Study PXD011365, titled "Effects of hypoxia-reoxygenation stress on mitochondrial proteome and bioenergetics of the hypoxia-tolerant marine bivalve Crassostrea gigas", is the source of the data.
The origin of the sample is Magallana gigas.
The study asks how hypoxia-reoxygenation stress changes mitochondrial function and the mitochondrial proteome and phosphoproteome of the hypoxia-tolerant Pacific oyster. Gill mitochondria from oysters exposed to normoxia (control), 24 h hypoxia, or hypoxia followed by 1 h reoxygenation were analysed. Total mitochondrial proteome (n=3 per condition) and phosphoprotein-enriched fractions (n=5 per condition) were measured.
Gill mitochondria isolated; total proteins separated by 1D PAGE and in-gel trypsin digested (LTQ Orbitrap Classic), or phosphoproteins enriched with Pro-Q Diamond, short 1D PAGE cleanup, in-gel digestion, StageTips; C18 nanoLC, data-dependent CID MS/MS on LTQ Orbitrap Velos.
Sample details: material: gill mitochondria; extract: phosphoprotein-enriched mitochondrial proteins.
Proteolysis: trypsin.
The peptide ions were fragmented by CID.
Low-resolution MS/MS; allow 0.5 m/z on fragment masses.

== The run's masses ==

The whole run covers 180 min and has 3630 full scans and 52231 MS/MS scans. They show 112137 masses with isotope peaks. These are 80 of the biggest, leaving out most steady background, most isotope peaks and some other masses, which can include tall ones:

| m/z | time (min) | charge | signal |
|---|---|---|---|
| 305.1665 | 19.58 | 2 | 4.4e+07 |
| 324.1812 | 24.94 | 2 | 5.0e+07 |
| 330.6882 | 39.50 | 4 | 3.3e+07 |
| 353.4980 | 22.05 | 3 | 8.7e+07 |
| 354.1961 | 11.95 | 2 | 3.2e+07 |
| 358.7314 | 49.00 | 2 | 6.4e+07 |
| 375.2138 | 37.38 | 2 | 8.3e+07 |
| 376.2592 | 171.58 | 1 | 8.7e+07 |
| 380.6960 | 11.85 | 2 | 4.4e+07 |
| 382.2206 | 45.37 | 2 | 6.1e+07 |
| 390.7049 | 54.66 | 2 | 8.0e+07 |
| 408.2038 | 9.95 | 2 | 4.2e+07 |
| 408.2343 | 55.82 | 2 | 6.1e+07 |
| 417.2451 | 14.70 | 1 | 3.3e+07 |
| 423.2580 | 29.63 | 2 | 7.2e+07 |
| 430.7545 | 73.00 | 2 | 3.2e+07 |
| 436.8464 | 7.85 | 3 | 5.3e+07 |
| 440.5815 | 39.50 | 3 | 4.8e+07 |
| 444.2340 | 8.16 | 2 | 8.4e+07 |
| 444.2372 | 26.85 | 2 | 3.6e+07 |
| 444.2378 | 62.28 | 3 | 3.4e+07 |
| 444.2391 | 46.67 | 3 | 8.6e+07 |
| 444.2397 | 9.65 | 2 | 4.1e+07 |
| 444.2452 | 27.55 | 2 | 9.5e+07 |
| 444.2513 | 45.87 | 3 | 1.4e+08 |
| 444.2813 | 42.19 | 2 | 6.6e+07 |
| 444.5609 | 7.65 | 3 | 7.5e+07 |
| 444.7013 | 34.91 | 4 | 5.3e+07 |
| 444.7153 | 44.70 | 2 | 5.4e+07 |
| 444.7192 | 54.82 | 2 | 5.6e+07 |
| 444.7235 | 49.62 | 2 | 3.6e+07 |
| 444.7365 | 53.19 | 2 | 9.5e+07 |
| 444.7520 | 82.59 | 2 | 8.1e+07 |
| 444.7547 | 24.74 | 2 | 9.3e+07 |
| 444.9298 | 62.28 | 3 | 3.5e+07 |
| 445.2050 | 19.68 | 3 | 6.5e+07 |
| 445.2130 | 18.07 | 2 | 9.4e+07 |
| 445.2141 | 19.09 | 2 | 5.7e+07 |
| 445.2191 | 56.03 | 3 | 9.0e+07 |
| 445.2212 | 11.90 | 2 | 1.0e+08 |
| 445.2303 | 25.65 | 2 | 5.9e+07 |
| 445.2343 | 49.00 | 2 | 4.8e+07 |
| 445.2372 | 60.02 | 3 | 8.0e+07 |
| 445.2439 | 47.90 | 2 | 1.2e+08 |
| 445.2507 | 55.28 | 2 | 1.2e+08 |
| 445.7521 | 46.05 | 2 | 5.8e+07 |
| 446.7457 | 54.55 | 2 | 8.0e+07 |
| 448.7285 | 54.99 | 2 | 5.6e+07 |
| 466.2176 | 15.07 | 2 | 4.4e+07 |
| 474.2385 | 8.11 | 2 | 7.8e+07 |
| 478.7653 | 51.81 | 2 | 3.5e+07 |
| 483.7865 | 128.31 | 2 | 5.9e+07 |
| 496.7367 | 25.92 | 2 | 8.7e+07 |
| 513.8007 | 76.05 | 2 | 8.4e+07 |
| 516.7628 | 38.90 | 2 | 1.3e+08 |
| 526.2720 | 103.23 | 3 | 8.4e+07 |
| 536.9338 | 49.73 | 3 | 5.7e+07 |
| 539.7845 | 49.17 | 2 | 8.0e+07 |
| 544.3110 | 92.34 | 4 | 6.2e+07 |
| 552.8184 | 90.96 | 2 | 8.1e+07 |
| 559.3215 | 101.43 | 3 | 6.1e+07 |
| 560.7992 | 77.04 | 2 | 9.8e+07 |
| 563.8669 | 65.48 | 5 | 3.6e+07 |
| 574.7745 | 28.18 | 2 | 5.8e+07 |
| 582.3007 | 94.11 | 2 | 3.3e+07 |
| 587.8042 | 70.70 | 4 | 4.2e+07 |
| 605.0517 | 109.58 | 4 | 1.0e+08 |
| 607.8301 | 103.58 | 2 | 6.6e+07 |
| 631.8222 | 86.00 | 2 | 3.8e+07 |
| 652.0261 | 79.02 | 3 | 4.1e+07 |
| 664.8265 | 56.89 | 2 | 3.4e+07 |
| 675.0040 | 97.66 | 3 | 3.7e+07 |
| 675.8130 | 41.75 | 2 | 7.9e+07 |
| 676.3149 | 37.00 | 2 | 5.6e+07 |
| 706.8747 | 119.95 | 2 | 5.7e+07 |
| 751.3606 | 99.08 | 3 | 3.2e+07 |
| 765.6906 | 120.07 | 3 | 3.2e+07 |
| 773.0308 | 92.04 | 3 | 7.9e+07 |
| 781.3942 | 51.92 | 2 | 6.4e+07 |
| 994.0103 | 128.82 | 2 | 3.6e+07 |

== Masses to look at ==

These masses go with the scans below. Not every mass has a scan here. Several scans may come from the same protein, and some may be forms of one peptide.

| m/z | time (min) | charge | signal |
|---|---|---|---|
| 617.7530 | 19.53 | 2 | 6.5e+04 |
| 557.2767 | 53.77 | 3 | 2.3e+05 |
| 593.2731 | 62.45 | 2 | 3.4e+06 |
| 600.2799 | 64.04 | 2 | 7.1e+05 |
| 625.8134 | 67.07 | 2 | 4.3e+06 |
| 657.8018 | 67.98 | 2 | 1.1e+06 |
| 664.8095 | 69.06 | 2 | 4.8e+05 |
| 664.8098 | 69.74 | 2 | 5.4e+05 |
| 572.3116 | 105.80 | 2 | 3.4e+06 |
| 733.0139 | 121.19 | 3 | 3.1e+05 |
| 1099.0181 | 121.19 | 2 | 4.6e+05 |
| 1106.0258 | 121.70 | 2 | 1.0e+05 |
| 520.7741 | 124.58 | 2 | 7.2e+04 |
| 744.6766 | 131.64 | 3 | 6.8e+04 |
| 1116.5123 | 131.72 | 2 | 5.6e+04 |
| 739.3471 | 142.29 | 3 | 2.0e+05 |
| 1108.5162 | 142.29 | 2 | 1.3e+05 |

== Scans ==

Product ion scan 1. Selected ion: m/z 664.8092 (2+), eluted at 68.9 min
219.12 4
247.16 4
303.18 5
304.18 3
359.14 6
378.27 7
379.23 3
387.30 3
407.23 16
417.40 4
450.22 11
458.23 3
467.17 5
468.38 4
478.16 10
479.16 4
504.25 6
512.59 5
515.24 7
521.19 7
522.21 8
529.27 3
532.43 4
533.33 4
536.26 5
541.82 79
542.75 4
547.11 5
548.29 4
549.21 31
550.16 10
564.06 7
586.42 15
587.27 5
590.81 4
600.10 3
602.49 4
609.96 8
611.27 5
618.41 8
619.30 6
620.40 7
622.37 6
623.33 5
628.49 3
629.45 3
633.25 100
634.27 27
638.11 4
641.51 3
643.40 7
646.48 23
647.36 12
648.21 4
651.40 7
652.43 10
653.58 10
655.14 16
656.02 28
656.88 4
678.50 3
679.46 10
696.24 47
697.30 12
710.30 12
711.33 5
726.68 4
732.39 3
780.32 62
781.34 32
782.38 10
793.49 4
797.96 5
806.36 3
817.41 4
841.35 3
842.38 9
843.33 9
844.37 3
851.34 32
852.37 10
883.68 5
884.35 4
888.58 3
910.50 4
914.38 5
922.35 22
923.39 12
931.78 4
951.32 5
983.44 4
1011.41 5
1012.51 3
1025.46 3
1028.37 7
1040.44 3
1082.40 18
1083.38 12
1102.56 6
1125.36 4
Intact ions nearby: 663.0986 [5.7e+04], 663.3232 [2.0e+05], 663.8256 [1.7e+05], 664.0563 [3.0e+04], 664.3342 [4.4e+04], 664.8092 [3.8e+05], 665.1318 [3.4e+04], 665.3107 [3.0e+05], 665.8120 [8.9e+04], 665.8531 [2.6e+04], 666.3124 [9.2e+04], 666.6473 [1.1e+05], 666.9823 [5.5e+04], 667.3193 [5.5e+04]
Peak annotations: 378.27 [y3 +C(+71.04)GK], 536.26 [y5 +SA], 633.25 [y6 +P], 780.32 [y7 +F], 851.34 [y8 +A], 922.35 [y9 +A], 1082.40 [y10 +C(+57.02)], 541.82 [y10(2+)], 247.16 [b2 +FV], 407.23 [b3 +C(+57.02)], 478.16 [b4 +A], 549.21 [b5 +A], 696.24 [b6 +F], 951.32 [b9 +PSA], 1125.36 [b10 +C(+71.04)], 219.12 [a2], 450.22 [a4], 521.19 [a5], 656.02 [prec-H2O(2+)], 479.16 [b4 isotope], 550.16 [b5 isotope], 634.27 [y6 isotope], 697.30 [b6 isotope], 781.34 [y7 isotope], 852.37 [y8 isotope], 923.39 [y9 isotope], 1083.38 [y10 isotope]
Call: FVC(+57.02)AAFPSAC(+71.04)GK
Confidence: 75%
Other possibilities: other (25%)

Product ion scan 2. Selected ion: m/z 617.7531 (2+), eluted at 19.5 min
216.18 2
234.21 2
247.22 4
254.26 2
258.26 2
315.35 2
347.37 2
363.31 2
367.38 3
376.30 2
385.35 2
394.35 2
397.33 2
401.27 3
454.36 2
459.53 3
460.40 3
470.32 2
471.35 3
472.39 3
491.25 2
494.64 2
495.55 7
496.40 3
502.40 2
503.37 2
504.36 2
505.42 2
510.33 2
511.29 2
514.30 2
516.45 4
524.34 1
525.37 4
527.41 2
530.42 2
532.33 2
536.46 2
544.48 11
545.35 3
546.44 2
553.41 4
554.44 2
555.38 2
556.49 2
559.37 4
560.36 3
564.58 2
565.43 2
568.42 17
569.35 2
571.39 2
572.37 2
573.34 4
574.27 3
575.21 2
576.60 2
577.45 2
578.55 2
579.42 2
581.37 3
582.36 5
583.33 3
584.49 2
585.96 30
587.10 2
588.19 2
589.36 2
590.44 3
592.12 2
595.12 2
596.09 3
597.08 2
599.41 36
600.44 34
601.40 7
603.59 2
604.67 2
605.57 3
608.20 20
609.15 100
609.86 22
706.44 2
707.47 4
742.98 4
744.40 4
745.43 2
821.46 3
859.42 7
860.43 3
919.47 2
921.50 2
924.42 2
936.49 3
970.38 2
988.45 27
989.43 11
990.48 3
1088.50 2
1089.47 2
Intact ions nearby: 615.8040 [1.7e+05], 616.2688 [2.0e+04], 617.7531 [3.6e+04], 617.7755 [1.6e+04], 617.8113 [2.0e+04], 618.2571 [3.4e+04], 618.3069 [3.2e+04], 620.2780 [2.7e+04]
Peak annotations: 347.37 [y3 +AEK], 510.33 [y4 +Y], 744.40 [y6 +SM(+15.99)], 859.42 [y7 +D], 988.45 [y8 +E], 568.42 [y9(2+) +M(+15.99)], 247.22 [b2 +VM(+15.99)], 1088.50 [b9], 609.15 [prec-H2O(2+)], 745.43 [y6 isotope], 989.43 [y8 isotope]
Call: VM(+15.99)EDSM(+15.99)YAEK
Confidence: 99%

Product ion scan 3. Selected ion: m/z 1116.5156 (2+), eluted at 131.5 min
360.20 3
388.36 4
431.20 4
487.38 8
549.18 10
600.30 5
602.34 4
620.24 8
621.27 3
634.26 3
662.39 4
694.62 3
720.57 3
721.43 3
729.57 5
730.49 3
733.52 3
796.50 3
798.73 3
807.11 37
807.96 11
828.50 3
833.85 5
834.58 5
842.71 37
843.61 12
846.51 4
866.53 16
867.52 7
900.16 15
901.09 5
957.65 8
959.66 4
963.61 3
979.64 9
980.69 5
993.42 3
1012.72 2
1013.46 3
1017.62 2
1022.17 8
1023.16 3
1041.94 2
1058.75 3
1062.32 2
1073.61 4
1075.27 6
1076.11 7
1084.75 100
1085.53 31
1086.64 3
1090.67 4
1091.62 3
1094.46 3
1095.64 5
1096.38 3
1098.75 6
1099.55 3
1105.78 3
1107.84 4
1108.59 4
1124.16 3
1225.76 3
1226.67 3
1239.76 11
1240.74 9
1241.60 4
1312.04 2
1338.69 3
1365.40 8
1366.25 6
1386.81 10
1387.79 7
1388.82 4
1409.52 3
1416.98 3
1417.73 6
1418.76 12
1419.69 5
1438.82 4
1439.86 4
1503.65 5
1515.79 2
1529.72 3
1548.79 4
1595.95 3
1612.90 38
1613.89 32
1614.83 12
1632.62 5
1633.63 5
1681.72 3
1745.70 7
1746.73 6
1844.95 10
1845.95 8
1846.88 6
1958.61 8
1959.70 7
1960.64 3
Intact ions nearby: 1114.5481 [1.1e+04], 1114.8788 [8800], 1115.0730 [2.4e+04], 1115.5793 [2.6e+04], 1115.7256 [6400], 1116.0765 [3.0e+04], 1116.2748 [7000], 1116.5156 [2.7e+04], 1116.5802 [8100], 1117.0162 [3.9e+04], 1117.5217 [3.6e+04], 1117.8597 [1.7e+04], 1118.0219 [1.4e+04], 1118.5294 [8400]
Peak annotations: 388.36 [y3 +IQK], 487.38 [y4 +V], 729.57 [y6 +EI], 866.53 [y7 +H], 979.64 [y8 +I], 1239.76 [y10 +ME], 1386.81 [y11 +F], 1515.79 [y12 +E], 1612.90 [y13 +P], 807.11 [y13(2+)], 842.71 [y14(2+) +A], 900.16 [y15(2+) +D], 957.65 [y16(2+) +D], 1022.17 [y17(2+) +E], 549.18 [b4], 620.24 [b5 +A], 993.42 [b8 +PEF], 1503.65 [b12], 1632.62 [b13 +E], 1745.70 [b14 +I], 1844.95 [b15 +V], 1090.67 [y9-H2O], 1595.95 [y13-NH3], 602.34 [b5-H2O], 621.27 [b5 isotope], 730.49 [y6 isotope], 867.52 [y7 isotope], 980.69 [y8 isotope], 1240.74 [y10 isotope], 1387.79 [y11 isotope], 1613.89 [y13 isotope], 1633.63 [b13 isotope], 1746.73 [b14 isotope], 1845.95 [b15 isotope]
Call: (+42.01)-M(+15.99)EDDAPEFMEIHEIVIQK
Confidence: 99%

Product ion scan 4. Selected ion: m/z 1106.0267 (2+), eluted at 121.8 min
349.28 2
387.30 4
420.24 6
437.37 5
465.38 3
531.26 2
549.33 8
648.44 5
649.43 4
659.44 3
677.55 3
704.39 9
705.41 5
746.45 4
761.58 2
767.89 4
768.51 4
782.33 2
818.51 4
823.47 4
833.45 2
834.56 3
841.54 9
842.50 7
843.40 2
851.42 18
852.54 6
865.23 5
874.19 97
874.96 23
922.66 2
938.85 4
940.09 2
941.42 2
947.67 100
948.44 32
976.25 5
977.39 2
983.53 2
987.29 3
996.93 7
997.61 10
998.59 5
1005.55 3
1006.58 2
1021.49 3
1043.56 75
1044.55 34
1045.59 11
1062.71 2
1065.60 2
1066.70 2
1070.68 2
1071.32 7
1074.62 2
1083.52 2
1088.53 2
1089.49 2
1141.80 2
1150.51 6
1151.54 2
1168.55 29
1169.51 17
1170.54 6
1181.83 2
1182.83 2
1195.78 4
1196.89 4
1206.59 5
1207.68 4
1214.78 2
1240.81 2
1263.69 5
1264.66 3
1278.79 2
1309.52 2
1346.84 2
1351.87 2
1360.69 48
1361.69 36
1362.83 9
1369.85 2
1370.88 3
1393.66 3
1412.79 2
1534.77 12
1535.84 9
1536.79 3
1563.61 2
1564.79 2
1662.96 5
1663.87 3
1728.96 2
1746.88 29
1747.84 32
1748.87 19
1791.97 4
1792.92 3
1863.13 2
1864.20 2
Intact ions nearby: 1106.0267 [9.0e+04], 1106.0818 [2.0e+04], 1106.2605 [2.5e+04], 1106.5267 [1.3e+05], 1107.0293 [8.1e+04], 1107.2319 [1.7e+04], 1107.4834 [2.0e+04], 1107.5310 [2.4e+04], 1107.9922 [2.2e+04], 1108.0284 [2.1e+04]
Peak annotations: 349.28 [y3 +SDK], 420.24 [y4 +A], 549.33 [y5 +E], 648.44 [y6 +V], 818.51 [y8 +GL], 1043.56 [y10 +PQ], 1206.59 [y11 +Y], 1263.69 [y12 +G], 1360.69 [y13 +P], 1534.77 [y14 +C(+71.04)], 767.89 [y14(2+)], 1746.88 [y16 +PD], 874.19 [y16(2+)], 947.67 [y17(2+) +F], 465.38 [b4], 851.42 [b7 +PDC(+71.04)], 1005.55 [b9 +PG], 1168.55 [b10 +Y], 1393.66 [b12 +PQ], 1662.96 [b15 +GLV], 1791.97 [b16 +E], 531.26 [y5-H2O], 659.44 [b6-H2O], 833.45 [b7-H2O], 1150.51 [b10-H2O], 437.37 [a4], 823.47 [a7], 852.54 [b7 isotope], 1006.58 [b9 isotope], 1044.55 [y10 isotope], 1169.51 [b10 isotope], 1207.68 [y11 isotope], 1264.66 [y12 isotope], 1361.69 [y13 isotope], 1535.84 [y14 isotope], 1663.87 [b15 isotope], 1747.84 [y16 isotope], 1792.92 [b16 isotope]
Call: FAVFPDC(+71.04)PGYPQGLVEASDK
Confidence: 90%

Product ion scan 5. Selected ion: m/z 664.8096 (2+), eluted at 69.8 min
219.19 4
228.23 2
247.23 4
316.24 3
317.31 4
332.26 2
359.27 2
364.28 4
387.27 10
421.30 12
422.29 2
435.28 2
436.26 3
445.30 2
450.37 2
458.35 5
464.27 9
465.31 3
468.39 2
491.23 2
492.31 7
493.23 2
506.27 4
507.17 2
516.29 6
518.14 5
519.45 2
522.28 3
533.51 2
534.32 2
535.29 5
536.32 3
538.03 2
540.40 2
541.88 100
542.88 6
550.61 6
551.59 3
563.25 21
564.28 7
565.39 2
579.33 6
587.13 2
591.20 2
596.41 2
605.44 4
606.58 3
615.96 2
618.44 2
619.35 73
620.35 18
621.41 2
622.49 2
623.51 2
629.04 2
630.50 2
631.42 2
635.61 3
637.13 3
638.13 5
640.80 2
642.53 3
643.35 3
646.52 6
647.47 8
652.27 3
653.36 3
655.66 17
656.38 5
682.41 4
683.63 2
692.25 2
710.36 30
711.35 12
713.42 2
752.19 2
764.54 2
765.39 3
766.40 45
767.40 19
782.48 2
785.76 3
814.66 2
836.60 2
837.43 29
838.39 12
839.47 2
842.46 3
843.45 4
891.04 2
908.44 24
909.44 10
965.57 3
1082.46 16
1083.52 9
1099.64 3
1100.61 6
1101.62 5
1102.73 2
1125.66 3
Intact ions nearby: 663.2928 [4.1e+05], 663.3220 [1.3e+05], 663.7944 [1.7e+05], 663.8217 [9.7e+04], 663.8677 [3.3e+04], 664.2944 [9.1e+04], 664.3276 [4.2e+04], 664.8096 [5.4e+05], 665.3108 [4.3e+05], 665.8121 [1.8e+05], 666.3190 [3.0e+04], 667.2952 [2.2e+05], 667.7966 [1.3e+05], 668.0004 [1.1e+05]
Peak annotations: 364.28 [y3 +C(+57.02)GK], 522.28 [y5 +SA], 619.35 [y6 +P], 766.40 [y7 +F], 837.43 [y8 +A], 908.44 [y9 +A], 1082.46 [y10 +C(+71.04)], 541.88 [y10(2+)], 247.23 [b2 +FV], 421.30 [b3 +C(+71.04)], 492.31 [b4 +A], 563.25 [b5 +A], 710.36 [b6 +F], 965.57 [b9 +PSA], 1125.66 [b10 +C(+57.02)], 219.19 [a2], 464.27 [a4], 535.29 [a5], 682.41 [a6], 655.66 [prec-H2O(2+)], 422.29 [b3 isotope], 493.23 [b4 isotope], 564.28 [b5 isotope], 620.35 [y6 isotope], 711.35 [b6 isotope], 767.40 [y7 isotope], 838.39 [y8 isotope], 909.44 [y9 isotope], 1083.52 [y10 isotope]
Call: FVC(+71.04)AAFPSAC(+57.02)GK
Confidence: 90%

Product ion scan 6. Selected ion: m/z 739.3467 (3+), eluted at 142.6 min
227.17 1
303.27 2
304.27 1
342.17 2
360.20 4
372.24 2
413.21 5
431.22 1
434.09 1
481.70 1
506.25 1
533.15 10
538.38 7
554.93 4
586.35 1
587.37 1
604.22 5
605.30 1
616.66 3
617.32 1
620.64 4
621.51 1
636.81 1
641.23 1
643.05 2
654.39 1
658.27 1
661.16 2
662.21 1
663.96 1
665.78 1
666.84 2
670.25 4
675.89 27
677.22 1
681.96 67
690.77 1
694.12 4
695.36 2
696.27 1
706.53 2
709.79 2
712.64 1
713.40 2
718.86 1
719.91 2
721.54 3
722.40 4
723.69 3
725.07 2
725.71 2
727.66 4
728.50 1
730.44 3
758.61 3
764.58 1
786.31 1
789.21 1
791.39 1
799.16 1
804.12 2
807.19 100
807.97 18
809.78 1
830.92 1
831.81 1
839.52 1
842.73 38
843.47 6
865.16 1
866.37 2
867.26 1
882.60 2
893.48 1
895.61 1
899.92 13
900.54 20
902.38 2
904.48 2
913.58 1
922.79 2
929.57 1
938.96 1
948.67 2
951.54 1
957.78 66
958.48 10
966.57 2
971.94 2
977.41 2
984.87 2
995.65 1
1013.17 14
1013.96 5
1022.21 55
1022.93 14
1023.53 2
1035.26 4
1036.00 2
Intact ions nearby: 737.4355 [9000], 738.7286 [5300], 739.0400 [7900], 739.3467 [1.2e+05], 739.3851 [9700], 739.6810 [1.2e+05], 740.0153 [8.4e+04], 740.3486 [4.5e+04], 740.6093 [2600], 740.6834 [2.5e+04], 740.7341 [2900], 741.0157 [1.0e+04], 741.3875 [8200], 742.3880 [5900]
Against scan 3, this peptide measures about 16.00 Da lighter. Recurring here: scan 3's y7, y13(2+), y14(2+), y15(2+), y16(2+) and y17(2+). Shifted by that mass: that scan's b4 to 533.15, b5 to 604.22, b8 to 977.41.
Peak annotations: 866.37 [y7], 620.64 [y10(2+) +MEI], 694.12 [y11(2+) +F], 758.61 [y12(2+) +E], 807.19 [y13(2+) +P], 842.73 [y14(2+) +A], 899.92 [y15(2+) +D], 957.78 [y16(2+) +D], 1022.21 [y17(2+) +E], 681.96 [y17(3+)], 533.15 [b4], 604.22 [b5 +A], 977.41 [b8 +PEF], 675.89 [b11(2+) +MEI], 1013.17 [y17-H2O(2+)], 605.30 [b5 isotope], 867.26 [y7 isotope]
Call: (+42.01)-MEDDAPEFMEIHEIVIQK
Confidence: 99%

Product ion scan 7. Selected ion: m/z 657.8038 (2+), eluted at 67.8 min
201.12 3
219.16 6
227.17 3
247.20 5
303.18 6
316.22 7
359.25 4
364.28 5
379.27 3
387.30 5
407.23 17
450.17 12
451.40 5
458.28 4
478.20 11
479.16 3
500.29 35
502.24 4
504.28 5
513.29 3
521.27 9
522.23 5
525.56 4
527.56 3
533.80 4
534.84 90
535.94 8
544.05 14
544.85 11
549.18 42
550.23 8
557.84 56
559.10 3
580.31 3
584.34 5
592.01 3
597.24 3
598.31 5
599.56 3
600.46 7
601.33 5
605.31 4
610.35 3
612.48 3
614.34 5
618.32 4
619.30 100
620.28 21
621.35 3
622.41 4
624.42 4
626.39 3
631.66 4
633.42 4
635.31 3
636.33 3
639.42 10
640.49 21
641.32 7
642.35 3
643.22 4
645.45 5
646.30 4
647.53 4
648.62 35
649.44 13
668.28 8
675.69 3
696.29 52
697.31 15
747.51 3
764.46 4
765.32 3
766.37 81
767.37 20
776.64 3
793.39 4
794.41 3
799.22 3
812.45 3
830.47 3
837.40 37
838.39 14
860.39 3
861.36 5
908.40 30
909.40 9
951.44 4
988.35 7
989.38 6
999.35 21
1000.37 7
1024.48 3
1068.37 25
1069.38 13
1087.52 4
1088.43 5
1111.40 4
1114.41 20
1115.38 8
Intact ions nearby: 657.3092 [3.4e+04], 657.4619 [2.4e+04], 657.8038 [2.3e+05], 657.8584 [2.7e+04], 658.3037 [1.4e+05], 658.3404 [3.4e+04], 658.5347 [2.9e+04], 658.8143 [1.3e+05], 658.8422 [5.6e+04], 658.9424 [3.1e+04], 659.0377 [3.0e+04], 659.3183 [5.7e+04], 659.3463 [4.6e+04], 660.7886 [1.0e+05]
Compared with scan 5, this peptide measures about 14.01 Da lighter. Recurring here: scan 5's b2, y3, y5, y6, y7, y8 and y9. Moved by the same mass: that scan's b3 to 407.23, b4 to 478.20, b5 to 549.18, b6 to 696.29, b9 to 951.44.
Peak annotations: 364.28 [y3 +C(+57.02)GK], 522.23 [y5 +SA], 619.30 [y6 +P], 766.37 [y7 +F], 837.40 [y8 +A], 908.40 [y9 +A], 1068.37 [y10 +C(+57.02)], 534.84 [y10(2+)], 247.20 [b2 +FV], 407.23 [b3 +C(+57.02)], 478.20 [b4 +A], 549.18 [b5 +A], 696.29 [b6 +F], 793.39 [b7 +P], 951.44 [b9 +SA], 1111.40 [b10 +C(+57.02)], 219.16 [a2], 450.17 [a4], 521.27 [a5], 648.62 [prec-H2O(2+)], 479.16 [b4 isotope], 550.23 [b5 isotope], 620.28 [y6 isotope], 697.31 [b6 isotope], 767.37 [y7 isotope], 838.39 [y8 isotope], 909.40 [y9 isotope], 1069.38 [y10 isotope]
Call: FVC(+57.02)AAFPSAC(+57.02)GK
Confidence: 99%

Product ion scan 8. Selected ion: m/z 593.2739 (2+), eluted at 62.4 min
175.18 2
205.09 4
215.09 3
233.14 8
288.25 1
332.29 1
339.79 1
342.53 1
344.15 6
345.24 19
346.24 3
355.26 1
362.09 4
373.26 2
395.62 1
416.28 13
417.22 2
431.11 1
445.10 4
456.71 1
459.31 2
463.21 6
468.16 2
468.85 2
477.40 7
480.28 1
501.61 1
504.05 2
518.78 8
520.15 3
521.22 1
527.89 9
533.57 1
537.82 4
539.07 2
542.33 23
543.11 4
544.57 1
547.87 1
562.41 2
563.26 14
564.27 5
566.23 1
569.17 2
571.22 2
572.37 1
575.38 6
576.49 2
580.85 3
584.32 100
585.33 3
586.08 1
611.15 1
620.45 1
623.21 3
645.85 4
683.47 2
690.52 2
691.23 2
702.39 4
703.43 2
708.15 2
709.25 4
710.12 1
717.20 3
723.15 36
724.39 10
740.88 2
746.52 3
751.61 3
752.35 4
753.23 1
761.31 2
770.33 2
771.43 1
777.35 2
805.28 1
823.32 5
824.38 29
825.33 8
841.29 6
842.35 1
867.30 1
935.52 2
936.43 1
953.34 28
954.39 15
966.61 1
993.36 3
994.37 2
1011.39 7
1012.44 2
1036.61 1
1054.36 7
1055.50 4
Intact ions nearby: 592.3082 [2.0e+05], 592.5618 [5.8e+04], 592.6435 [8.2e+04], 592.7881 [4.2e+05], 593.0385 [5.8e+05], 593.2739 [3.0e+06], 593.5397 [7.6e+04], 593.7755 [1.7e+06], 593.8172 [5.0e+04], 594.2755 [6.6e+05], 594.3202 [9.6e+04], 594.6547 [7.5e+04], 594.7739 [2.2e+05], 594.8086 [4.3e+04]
Peak annotations: 175.18 [y1 +R], 345.24 [y3 +GI], 416.28 [y4 +A], 563.26 [y5 +F], 723.15 [y6 +C(+57.02)], 824.38 [y7 +T], 953.34 [y8 +E], 1054.36 [y9 +T], 527.89 [y9(2+)], 233.14 [b2 +MT], 362.09 [b3 +E], 463.21 [b4 +T], 623.21 [b5 +C(+57.02)], 770.33 [b6 +F], 841.29 [b7 +A], 1011.39 [b9 +GI], 935.52 [y8-H2O], 215.09 [b2-H2O], 344.15 [b3-H2O], 445.10 [b4-H2O], 752.35 [b6-H2O], 823.32 [b7-H2O], 993.36 [b9-H2O], 205.09 [a2], 584.32 [prec-H2O(2+)], 417.22 [y4 isotope], 564.27 [y5 isotope], 753.23 [b6-H2O isotope], 771.43 [b6 isotope], 825.33 [y7 isotope], 842.35 [b7 isotope], 954.39 [y8 isotope], 994.37 [b9-H2O isotope], 1012.44 [b9 isotope], 1055.50 [y9 isotope]
Call: MTETC(+57.02)FAGIR
Confidence: 99%

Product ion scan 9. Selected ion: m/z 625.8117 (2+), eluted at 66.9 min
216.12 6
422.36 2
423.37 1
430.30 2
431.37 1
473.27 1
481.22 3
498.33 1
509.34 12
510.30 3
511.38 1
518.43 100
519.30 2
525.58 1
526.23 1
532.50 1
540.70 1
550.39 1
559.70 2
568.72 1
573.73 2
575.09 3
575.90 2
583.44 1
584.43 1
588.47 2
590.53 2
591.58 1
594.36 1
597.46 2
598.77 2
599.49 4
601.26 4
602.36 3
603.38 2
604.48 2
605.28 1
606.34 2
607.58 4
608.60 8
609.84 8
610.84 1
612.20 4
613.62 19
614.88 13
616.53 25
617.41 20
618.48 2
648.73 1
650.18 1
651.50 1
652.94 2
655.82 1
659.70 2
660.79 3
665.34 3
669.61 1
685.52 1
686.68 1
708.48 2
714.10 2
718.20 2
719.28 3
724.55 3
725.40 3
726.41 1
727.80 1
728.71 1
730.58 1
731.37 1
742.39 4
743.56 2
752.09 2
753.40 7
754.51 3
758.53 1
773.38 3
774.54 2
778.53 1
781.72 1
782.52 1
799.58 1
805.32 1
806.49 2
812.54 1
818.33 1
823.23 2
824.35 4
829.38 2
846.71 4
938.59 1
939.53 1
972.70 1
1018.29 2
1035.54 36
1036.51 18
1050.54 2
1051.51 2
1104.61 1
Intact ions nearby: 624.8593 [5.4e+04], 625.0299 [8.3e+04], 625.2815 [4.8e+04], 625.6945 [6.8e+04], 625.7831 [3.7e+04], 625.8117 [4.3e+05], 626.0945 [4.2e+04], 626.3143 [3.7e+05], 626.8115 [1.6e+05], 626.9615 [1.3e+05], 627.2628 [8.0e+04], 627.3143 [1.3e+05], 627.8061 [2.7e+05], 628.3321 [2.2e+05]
Peak annotations: 422.36 [y3 +FQK], 509.34 [y4 +S], 753.40 [y6 +ML], 1035.54 [y9 +PNA], 518.43 [y9(2+)], 216.12 [b2 +TN], 742.39 [b7], 829.38 [b8 +S], 481.22 [b5-NH3], 612.20 [b6-NH3], 601.26 [a6], 616.53 [prec-H2O(2+)], 510.30 [y4 isotope], 743.56 [b7 isotope], 754.51 [y6 isotope], 1036.51 [y9 isotope]
Call: TNPNAMLSFQK
Confidence: 99%

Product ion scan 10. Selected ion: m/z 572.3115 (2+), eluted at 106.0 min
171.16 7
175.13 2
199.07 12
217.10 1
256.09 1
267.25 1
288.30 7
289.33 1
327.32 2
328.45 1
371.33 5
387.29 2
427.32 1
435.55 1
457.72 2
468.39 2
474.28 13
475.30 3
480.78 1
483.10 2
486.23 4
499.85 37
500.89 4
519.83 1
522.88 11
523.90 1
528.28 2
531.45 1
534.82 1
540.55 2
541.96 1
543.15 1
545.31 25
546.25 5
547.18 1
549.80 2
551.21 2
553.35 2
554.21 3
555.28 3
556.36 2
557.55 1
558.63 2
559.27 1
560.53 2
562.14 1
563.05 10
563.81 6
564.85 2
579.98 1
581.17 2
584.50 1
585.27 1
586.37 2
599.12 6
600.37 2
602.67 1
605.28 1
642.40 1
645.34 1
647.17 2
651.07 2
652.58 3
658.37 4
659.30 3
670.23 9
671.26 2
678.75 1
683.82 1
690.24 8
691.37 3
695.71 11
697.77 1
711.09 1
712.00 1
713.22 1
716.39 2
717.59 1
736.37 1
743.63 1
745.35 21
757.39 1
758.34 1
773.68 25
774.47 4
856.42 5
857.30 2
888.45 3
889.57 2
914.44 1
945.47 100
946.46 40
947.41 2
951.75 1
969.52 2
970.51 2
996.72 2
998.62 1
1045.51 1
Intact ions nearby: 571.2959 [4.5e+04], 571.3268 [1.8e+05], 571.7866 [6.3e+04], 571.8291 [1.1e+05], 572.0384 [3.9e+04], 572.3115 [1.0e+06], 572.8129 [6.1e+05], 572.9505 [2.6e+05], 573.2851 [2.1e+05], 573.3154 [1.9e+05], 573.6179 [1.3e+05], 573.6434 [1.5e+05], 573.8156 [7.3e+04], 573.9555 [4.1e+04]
Peak annotations: 288.30 [y2 +LR], 474.28 [y3 +W], 545.31 [y4 +A], 658.37 [y5 +I], 888.45 [y7 +DD], 945.47 [y8 +G], 522.88 [y9(2+) +V], 199.07 [b2 +VV], 371.33 [b4 +GD], 486.23 [b5 +D], 670.23 [b7 +IA], 856.42 [b8 +W], 969.52 [b9 +L], 171.16 [a2], 563.05 [prec-H2O(2+)], 475.30 [y3 isotope], 546.25 [y4 isotope], 671.26 [b7 isotope], 857.30 [b8 isotope], 889.57 [y7 isotope], 946.46 [y8 isotope]
Call: VVGDDIAWLR
Confidence: 99%

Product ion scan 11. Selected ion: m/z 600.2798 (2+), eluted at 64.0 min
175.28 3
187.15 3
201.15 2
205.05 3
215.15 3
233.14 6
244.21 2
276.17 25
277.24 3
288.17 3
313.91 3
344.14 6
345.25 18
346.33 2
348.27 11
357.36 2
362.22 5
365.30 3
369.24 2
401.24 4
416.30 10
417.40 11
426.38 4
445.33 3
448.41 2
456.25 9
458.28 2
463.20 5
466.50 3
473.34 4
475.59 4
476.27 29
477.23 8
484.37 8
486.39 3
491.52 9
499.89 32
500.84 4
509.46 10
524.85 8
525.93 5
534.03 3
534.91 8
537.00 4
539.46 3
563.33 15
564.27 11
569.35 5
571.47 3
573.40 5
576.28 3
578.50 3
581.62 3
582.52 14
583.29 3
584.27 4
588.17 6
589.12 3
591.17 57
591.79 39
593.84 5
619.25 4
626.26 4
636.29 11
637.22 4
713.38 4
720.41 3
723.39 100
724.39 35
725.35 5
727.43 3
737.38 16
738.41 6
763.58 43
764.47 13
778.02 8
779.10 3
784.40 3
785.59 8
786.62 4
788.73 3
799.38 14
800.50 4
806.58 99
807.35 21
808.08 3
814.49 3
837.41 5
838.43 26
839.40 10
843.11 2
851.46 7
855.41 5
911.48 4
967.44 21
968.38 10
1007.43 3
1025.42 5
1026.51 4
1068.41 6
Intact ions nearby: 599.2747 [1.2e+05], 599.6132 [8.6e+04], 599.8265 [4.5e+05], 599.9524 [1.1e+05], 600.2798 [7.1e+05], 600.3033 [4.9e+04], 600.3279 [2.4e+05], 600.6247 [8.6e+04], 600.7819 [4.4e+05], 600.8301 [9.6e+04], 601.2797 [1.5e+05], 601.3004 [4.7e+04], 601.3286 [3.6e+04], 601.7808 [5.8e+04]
Compared with scan 8, the neutral mass is about 14.01 Da heavier. The peaks in common include scan 8's b2, b3, b4, y3, y4 and y5. Shifted by that mass: scan 8's b6 to 784.40, b7 to 855.41, b9 to 1025.42, y6 to 737.38, y7 to 838.43.
Peak annotations: 288.17 [y2 +IR], 345.25 [y3 +G], 416.30 [y4 +A], 563.33 [y5 +F], 737.38 [y6 +C(+71.04)], 838.43 [y7 +T], 967.44 [y8 +E], 484.37 [y8(2+)], 233.14 [b2 +MT], 362.22 [b3 +E], 463.20 [b4 +T], 784.40 [b6 +C(+71.04)F], 855.41 [b7 +A], 1025.42 [b9 +GI], 215.15 [b2-H2O], 344.14 [b3-H2O], 619.25 [b5-H2O], 837.41 [b7-H2O], 1007.43 [b9-H2O], 205.05 [a2], 591.17 [prec-H2O(2+)], 738.41 [y6 isotope], 839.40 [y7 isotope], 968.38 [y8 isotope]
Call: MTETC(+71.04)FAGIR
Confidence: 90%

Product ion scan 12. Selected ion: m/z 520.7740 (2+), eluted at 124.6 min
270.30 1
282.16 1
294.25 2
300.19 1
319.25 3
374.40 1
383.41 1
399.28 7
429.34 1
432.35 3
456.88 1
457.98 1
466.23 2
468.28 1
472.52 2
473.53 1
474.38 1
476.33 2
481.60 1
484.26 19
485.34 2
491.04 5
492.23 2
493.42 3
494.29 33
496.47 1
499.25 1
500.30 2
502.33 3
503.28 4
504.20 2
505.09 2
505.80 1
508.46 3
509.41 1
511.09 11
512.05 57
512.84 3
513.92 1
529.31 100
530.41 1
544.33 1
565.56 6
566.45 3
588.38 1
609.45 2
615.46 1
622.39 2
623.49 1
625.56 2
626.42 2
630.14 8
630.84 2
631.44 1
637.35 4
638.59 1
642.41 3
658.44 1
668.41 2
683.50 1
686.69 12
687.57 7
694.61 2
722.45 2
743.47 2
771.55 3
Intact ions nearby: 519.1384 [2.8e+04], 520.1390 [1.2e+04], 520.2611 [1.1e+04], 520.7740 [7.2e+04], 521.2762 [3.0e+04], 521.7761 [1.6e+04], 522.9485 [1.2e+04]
Peak annotations: 319.25 [y3 +DGK], 432.35 [y4 +I], 529.31 [y5 +P], 642.41 [y6 +L], 743.47 [y7 +T], 399.28 [b3 +(-17.03)-QWT], 609.45 [b5 +LP], 722.45 [b6 +I], 494.29 [b4-H2O], 484.26 [a4], 512.05 [prec-H2O(2+)], 530.41 [y5 isotope]
Call: (-17.03)-QWTLPIDGK
Confidence: 99%

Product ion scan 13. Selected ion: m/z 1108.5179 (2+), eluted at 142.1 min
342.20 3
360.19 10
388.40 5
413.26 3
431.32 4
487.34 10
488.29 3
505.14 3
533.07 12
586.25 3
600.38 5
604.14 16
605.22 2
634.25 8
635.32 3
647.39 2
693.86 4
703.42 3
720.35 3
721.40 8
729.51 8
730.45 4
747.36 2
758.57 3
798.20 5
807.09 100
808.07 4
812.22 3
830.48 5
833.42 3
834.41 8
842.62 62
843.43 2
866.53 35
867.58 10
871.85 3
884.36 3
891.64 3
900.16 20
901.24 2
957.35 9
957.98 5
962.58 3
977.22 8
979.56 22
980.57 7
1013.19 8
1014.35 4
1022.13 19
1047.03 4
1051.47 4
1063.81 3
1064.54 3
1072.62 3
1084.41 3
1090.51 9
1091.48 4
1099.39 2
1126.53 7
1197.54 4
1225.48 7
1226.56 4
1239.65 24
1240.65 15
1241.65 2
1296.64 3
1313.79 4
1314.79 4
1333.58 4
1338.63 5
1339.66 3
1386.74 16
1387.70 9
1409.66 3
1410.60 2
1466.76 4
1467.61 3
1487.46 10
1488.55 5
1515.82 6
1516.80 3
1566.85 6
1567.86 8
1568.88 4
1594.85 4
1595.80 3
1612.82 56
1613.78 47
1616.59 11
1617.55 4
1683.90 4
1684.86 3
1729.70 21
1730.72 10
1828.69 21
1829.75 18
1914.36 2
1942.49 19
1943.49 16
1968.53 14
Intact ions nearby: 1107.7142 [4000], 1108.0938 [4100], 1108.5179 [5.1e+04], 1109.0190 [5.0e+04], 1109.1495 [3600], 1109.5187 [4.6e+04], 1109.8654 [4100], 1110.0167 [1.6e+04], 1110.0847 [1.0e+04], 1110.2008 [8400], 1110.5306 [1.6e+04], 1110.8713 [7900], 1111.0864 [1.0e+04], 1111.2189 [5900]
The same neutral mass as scan 6, in a different charge state. Recurring here: that scan's b8, y7, y11(2+), y13(2+), y14(2+), y15(2+), y16(2+) and y17(2+).
Peak annotations: 487.34 [y4], 600.38 [y5 +I], 729.51 [y6 +E], 866.53 [y7 +H], 979.56 [y8 +I], 1239.65 [y10 +ME], 1386.74 [y11 +F], 693.86 [y11(2+)], 1515.82 [y12 +E], 1612.82 [y13 +P], 807.09 [y13(2+)], 1683.90 [y14 +A], 842.62 [y14(2+)], 900.16 [y15(2+) +D], 957.35 [y16(2+) +D], 1022.13 [y17(2+) +E], 533.07 [b4], 604.14 [b5 +A], 977.22 [b8 +PEF], 1487.46 [b12], 1616.59 [b13 +E], 1729.70 [b14 +I], 1828.69 [b15 +V], 962.58 [y8-NH3], 1594.85 [y13-H2O], 1013.19 [y17-H2O(2+)], 586.25 [b5-H2O], 812.22 [b7-H2O], 505.14 [a4], 488.29 [y4 isotope], 605.22 [b5 isotope], 730.45 [y6 isotope], 867.58 [y7 isotope], 980.57 [y8 isotope], 1240.65 [y10 isotope], 1387.70 [y11 isotope], 1488.55 [b12 isotope], 1516.80 [y12 isotope], 1613.78 [y13 isotope], 1617.55 [b13 isotope], 1684.86 [y14 isotope], 1730.72 [b14 isotope], 1829.75 [b15 isotope]
Call: (+42.01)-MEDDAPEFMEIHEIVIQK
Confidence: 99%

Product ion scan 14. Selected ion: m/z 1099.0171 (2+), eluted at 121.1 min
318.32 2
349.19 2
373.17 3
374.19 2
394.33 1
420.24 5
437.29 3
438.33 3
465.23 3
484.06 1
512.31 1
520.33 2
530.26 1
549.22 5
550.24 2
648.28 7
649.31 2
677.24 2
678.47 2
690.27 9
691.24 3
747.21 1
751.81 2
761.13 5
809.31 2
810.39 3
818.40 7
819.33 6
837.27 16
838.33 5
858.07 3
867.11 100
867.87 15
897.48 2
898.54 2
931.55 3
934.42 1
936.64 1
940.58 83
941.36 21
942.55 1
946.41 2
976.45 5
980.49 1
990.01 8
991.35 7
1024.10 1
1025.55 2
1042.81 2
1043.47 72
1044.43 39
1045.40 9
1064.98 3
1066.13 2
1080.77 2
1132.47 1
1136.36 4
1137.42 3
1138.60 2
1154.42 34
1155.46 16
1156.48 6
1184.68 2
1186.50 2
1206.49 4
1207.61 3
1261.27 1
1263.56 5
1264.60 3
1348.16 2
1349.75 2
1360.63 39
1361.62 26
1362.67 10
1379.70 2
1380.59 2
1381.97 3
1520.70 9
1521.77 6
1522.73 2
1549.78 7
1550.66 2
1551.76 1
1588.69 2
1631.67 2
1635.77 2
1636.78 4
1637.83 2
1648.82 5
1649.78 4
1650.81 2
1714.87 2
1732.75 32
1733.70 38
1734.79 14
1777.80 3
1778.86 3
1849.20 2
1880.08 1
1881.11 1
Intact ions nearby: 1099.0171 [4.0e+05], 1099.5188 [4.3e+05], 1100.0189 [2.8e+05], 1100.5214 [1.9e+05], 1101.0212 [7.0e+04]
Relative to scan 4, the neutral mass is about 14.02 Da lighter. The peaks in common include scan 4's y4, y5, y6, y8, y10, y11, y12 and y13. Moved by the same mass: that scan's b7 to 837.27, b9 to 991.35, b10 to 1154.42, b15 to 1648.82, b16 to 1777.80.
Peak annotations: 349.19 [y3 +SDK], 420.24 [y4 +A], 549.22 [y5 +E], 648.28 [y6 +V], 818.40 [y8 +GL], 946.41 [y9 +Q], 1043.47 [y10 +P], 1206.49 [y11 +Y], 1263.56 [y12 +G], 1360.63 [y13 +P], 1520.70 [y14 +C(+57.02)], 1635.77 [y15 +D], 1732.75 [y16 +P], 867.11 [y16(2+)], 940.58 [y17(2+) +F], 990.01 [y18(2+) +V], 465.23 [b4], 837.27 [b7 +PDC(+57.02)], 991.35 [b9 +PG], 1154.42 [b10 +Y], 1549.78 [b14], 1648.82 [b15 +V], 1777.80 [b16 +E], 1136.36 [b10-H2O], 437.29 [a4], 550.24 [y5 isotope], 838.33 [b7 isotope], 1044.43 [y10 isotope], 1137.42 [b10-H2O isotope], 1155.46 [b10 isotope], 1207.61 [y11 isotope], 1264.60 [y12 isotope], 1361.62 [y13 isotope], 1550.66 [b14 isotope], 1649.78 [b15 isotope], 1733.70 [y16 isotope], 1778.86 [b16 isotope]
Call: FAVFPDC(+57.02)PGYPQGLVEASDK
Confidence: 99%

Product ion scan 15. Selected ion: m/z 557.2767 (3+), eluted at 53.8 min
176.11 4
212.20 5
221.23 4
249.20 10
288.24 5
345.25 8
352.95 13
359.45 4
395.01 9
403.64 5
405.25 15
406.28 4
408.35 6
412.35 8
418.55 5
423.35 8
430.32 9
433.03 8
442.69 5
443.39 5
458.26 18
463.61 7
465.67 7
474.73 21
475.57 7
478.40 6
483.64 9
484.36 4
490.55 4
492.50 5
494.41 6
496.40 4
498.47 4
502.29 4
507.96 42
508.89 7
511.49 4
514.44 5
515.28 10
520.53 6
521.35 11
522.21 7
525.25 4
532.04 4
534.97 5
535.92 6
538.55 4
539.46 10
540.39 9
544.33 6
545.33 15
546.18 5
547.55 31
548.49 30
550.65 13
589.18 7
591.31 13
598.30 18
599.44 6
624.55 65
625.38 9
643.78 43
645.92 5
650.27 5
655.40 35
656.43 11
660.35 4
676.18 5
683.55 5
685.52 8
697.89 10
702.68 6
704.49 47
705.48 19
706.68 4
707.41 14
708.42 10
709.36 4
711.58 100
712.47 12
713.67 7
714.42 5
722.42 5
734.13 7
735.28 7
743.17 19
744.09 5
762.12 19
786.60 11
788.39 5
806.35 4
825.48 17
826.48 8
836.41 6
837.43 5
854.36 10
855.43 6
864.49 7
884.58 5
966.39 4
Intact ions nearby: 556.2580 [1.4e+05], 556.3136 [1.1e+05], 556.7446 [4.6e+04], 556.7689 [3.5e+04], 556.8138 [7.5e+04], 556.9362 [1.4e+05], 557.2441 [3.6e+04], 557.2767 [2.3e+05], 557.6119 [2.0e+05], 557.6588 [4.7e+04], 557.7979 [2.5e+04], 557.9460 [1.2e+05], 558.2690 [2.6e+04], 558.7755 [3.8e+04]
Peak annotations: 494.41 [y4], 704.49 [y6 +PI], 352.95 [y6(2+)], 864.49 [y7 +C(+57.02)], 433.03 [y7(2+)], 624.55 [y11(2+)], 711.58 [y12(2+) +C(+71.04)], 762.12 [y13(2+) +T], 249.20 [b2 +FT], 591.31 [b5 +C(+71.04)PA], 806.35 [b7 +SQ], 966.39 [b8 +C(+57.02)], 483.64 [b8(2+)], 405.25 [b3-H2O], 474.73 [y12(3+) or b8-H2O(2+)], 406.28 [b3-H2O isotope], 705.48 [y6 isotope]
Call: FTC(+71.04)PASQC(+57.02)PIIHPK
Confidence: 90%

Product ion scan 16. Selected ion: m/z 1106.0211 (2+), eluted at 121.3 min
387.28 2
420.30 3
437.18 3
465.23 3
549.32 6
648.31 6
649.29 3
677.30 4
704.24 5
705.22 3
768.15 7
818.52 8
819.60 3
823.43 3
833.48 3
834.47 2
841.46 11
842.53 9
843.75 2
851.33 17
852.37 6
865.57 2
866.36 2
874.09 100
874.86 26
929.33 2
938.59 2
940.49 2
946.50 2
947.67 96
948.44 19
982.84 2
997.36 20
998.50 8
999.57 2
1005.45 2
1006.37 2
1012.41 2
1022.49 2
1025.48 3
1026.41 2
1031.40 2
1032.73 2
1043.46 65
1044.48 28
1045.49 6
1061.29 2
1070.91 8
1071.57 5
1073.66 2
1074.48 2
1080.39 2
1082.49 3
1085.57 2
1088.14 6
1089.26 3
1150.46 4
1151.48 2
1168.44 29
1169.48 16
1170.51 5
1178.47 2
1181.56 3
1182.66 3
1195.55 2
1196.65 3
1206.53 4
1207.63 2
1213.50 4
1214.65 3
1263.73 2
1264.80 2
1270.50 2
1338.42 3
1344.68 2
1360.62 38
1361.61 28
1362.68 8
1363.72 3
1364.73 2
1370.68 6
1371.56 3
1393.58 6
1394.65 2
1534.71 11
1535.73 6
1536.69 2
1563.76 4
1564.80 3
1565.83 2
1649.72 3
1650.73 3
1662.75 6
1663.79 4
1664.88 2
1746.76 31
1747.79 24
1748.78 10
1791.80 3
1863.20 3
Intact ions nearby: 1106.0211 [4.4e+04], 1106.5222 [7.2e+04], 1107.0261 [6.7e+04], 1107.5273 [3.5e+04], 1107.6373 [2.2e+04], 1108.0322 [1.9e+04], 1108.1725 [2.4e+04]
The same precursor as scan 4. Recurring here: scan 4's y10, y11, y12, y13, y14, y16, y16(2+) and y17(2+).
Peak annotations: 420.30 [y4], 549.32 [y5 +E], 648.31 [y6 +V], 818.52 [y8 +GL], 946.50 [y9 +Q], 1043.46 [y10 +P], 1206.53 [y11 +Y], 1263.73 [y12 +G], 1360.62 [y13 +P], 1534.71 [y14 +C(+71.04)], 1649.72 [y15 +D], 1746.76 [y16 +P], 874.09 [y16(2+)], 947.67 [y17(2+) +F], 997.36 [y18(2+) +V], 465.23 [b4], 677.30 [b6 +PD], 851.33 [b7 +C(+71.04)], 948.44 [b8 +P], 1005.45 [b9 +G], 1168.44 [b10 +Y], 1393.58 [b12 +PQ], 1563.76 [b14 +GL], 1662.75 [b15 +V], 1791.80 [b16 +E], 929.33 [y9-NH3], 1025.48 [y10-H2O], 833.48 [b7-H2O], 1150.46 [b10-H2O], 437.18 [a4], 823.43 [a7], 819.60 [y8 isotope], 834.47 [b7-H2O isotope], 852.37 [b7 isotope], 1044.48 [y10 isotope], 1151.48 [b10-H2O isotope], 1169.48 [b10 isotope], 1207.63 [y11 isotope], 1264.80 [y12 isotope], 1361.61 [y13 isotope], 1394.65 [b12 isotope], 1564.80 [b14 isotope], 1650.73 [y15 isotope], 1663.79 [b15 isotope], 1747.79 [y16 isotope]
Call: FAVFPDC(+71.04)PGYPQGLVEASDK
Confidence: 90%

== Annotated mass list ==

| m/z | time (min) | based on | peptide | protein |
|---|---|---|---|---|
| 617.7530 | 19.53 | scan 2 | VM(+15.99)EDSM(+15.99)YAEK | Uncharacterized protein (A0A8W8M1D6) |
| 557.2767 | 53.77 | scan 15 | FTC(+71.04)PASQC(+57.02)PIIHPK | phosphoenolpyruvate carboxykinase (GTP) (A0A8W8KGE8) |
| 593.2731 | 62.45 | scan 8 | MTETC(+57.02)FAGIR | Uncharacterized protein (A0A8W8M1D6) |
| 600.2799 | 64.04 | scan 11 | MTETC(+71.04)FAGIR | Uncharacterized protein (A0A8W8M1D6) |
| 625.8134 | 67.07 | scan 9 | TNPNAMLSFQK | phosphoenolpyruvate carboxykinase (GTP) (A0A8W8KGE8) |
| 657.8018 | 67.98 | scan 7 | FVC(+57.02)AAFPSAC(+57.02)GK | phosphoenolpyruvate carboxykinase (GTP) (A0A8W8KGE8) |
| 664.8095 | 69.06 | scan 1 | FVC(+57.02)AAFPSAC(+71.04)GK (uncertain) | phosphoenolpyruvate carboxykinase (GTP) (A0A8W8KGE8), if the peptide is right |
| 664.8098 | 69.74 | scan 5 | FVC(+71.04)AAFPSAC(+57.02)GK | phosphoenolpyruvate carboxykinase (GTP) (A0A8W8KGE8) |
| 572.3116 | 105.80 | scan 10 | VVGDDIAWLR | phosphoenolpyruvate carboxykinase (GTP) (A0A8W8KGE8) |
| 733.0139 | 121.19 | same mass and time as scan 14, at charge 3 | FAVFPDC(+57.02)PGYPQGLVEASDK | Uncharacterized protein (A0A8W8M1D6) |
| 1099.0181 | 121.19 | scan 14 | FAVFPDC(+57.02)PGYPQGLVEASDK | Uncharacterized protein (A0A8W8M1D6) |
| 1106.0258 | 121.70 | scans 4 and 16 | FAVFPDC(+71.04)PGYPQGLVEASDK | Uncharacterized protein (A0A8W8M1D6) |
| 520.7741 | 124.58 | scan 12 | (-17.03)-QWTLPIDGK | Uncharacterized protein (A0A8W8M1D6) |
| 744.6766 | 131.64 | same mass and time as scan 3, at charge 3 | (+42.01)-M(+15.99)EDDAPEFMEIHEIVIQK | phosphoenolpyruvate carboxykinase (GTP) (A0A8W8KGE8) |
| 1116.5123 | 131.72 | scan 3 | (+42.01)-M(+15.99)EDDAPEFMEIHEIVIQK | phosphoenolpyruvate carboxykinase (GTP) (A0A8W8KGE8) |
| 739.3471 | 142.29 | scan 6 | (+42.01)-MEDDAPEFMEIHEIVIQK | phosphoenolpyruvate carboxykinase (GTP) (A0A8W8KGE8) |
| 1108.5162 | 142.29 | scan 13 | (+42.01)-MEDDAPEFMEIHEIVIQK | phosphoenolpyruvate carboxykinase (GTP) (A0A8W8KGE8) |

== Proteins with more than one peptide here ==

- Scans 2, 4, 8, 11, 12, 14 and 16: 4 peptides of Uncharacterized protein (A0A8W8M1D6, Magallana gigas). These scans cover residues 338-346, 412-421, 426-435 and 450-469 of its 603 residues.
- Scans 3, 5, 6, 7, 9, 10, 13 and 15: 5 peptides of phosphoenolpyruvate carboxykinase (GTP) (A0A8W8KGE8, Magallana gigas). These scans cover residues 1-18, 290-301, 318-327, 354-364 and 417-430 of its 634 residues. Scan 1 may belong here too.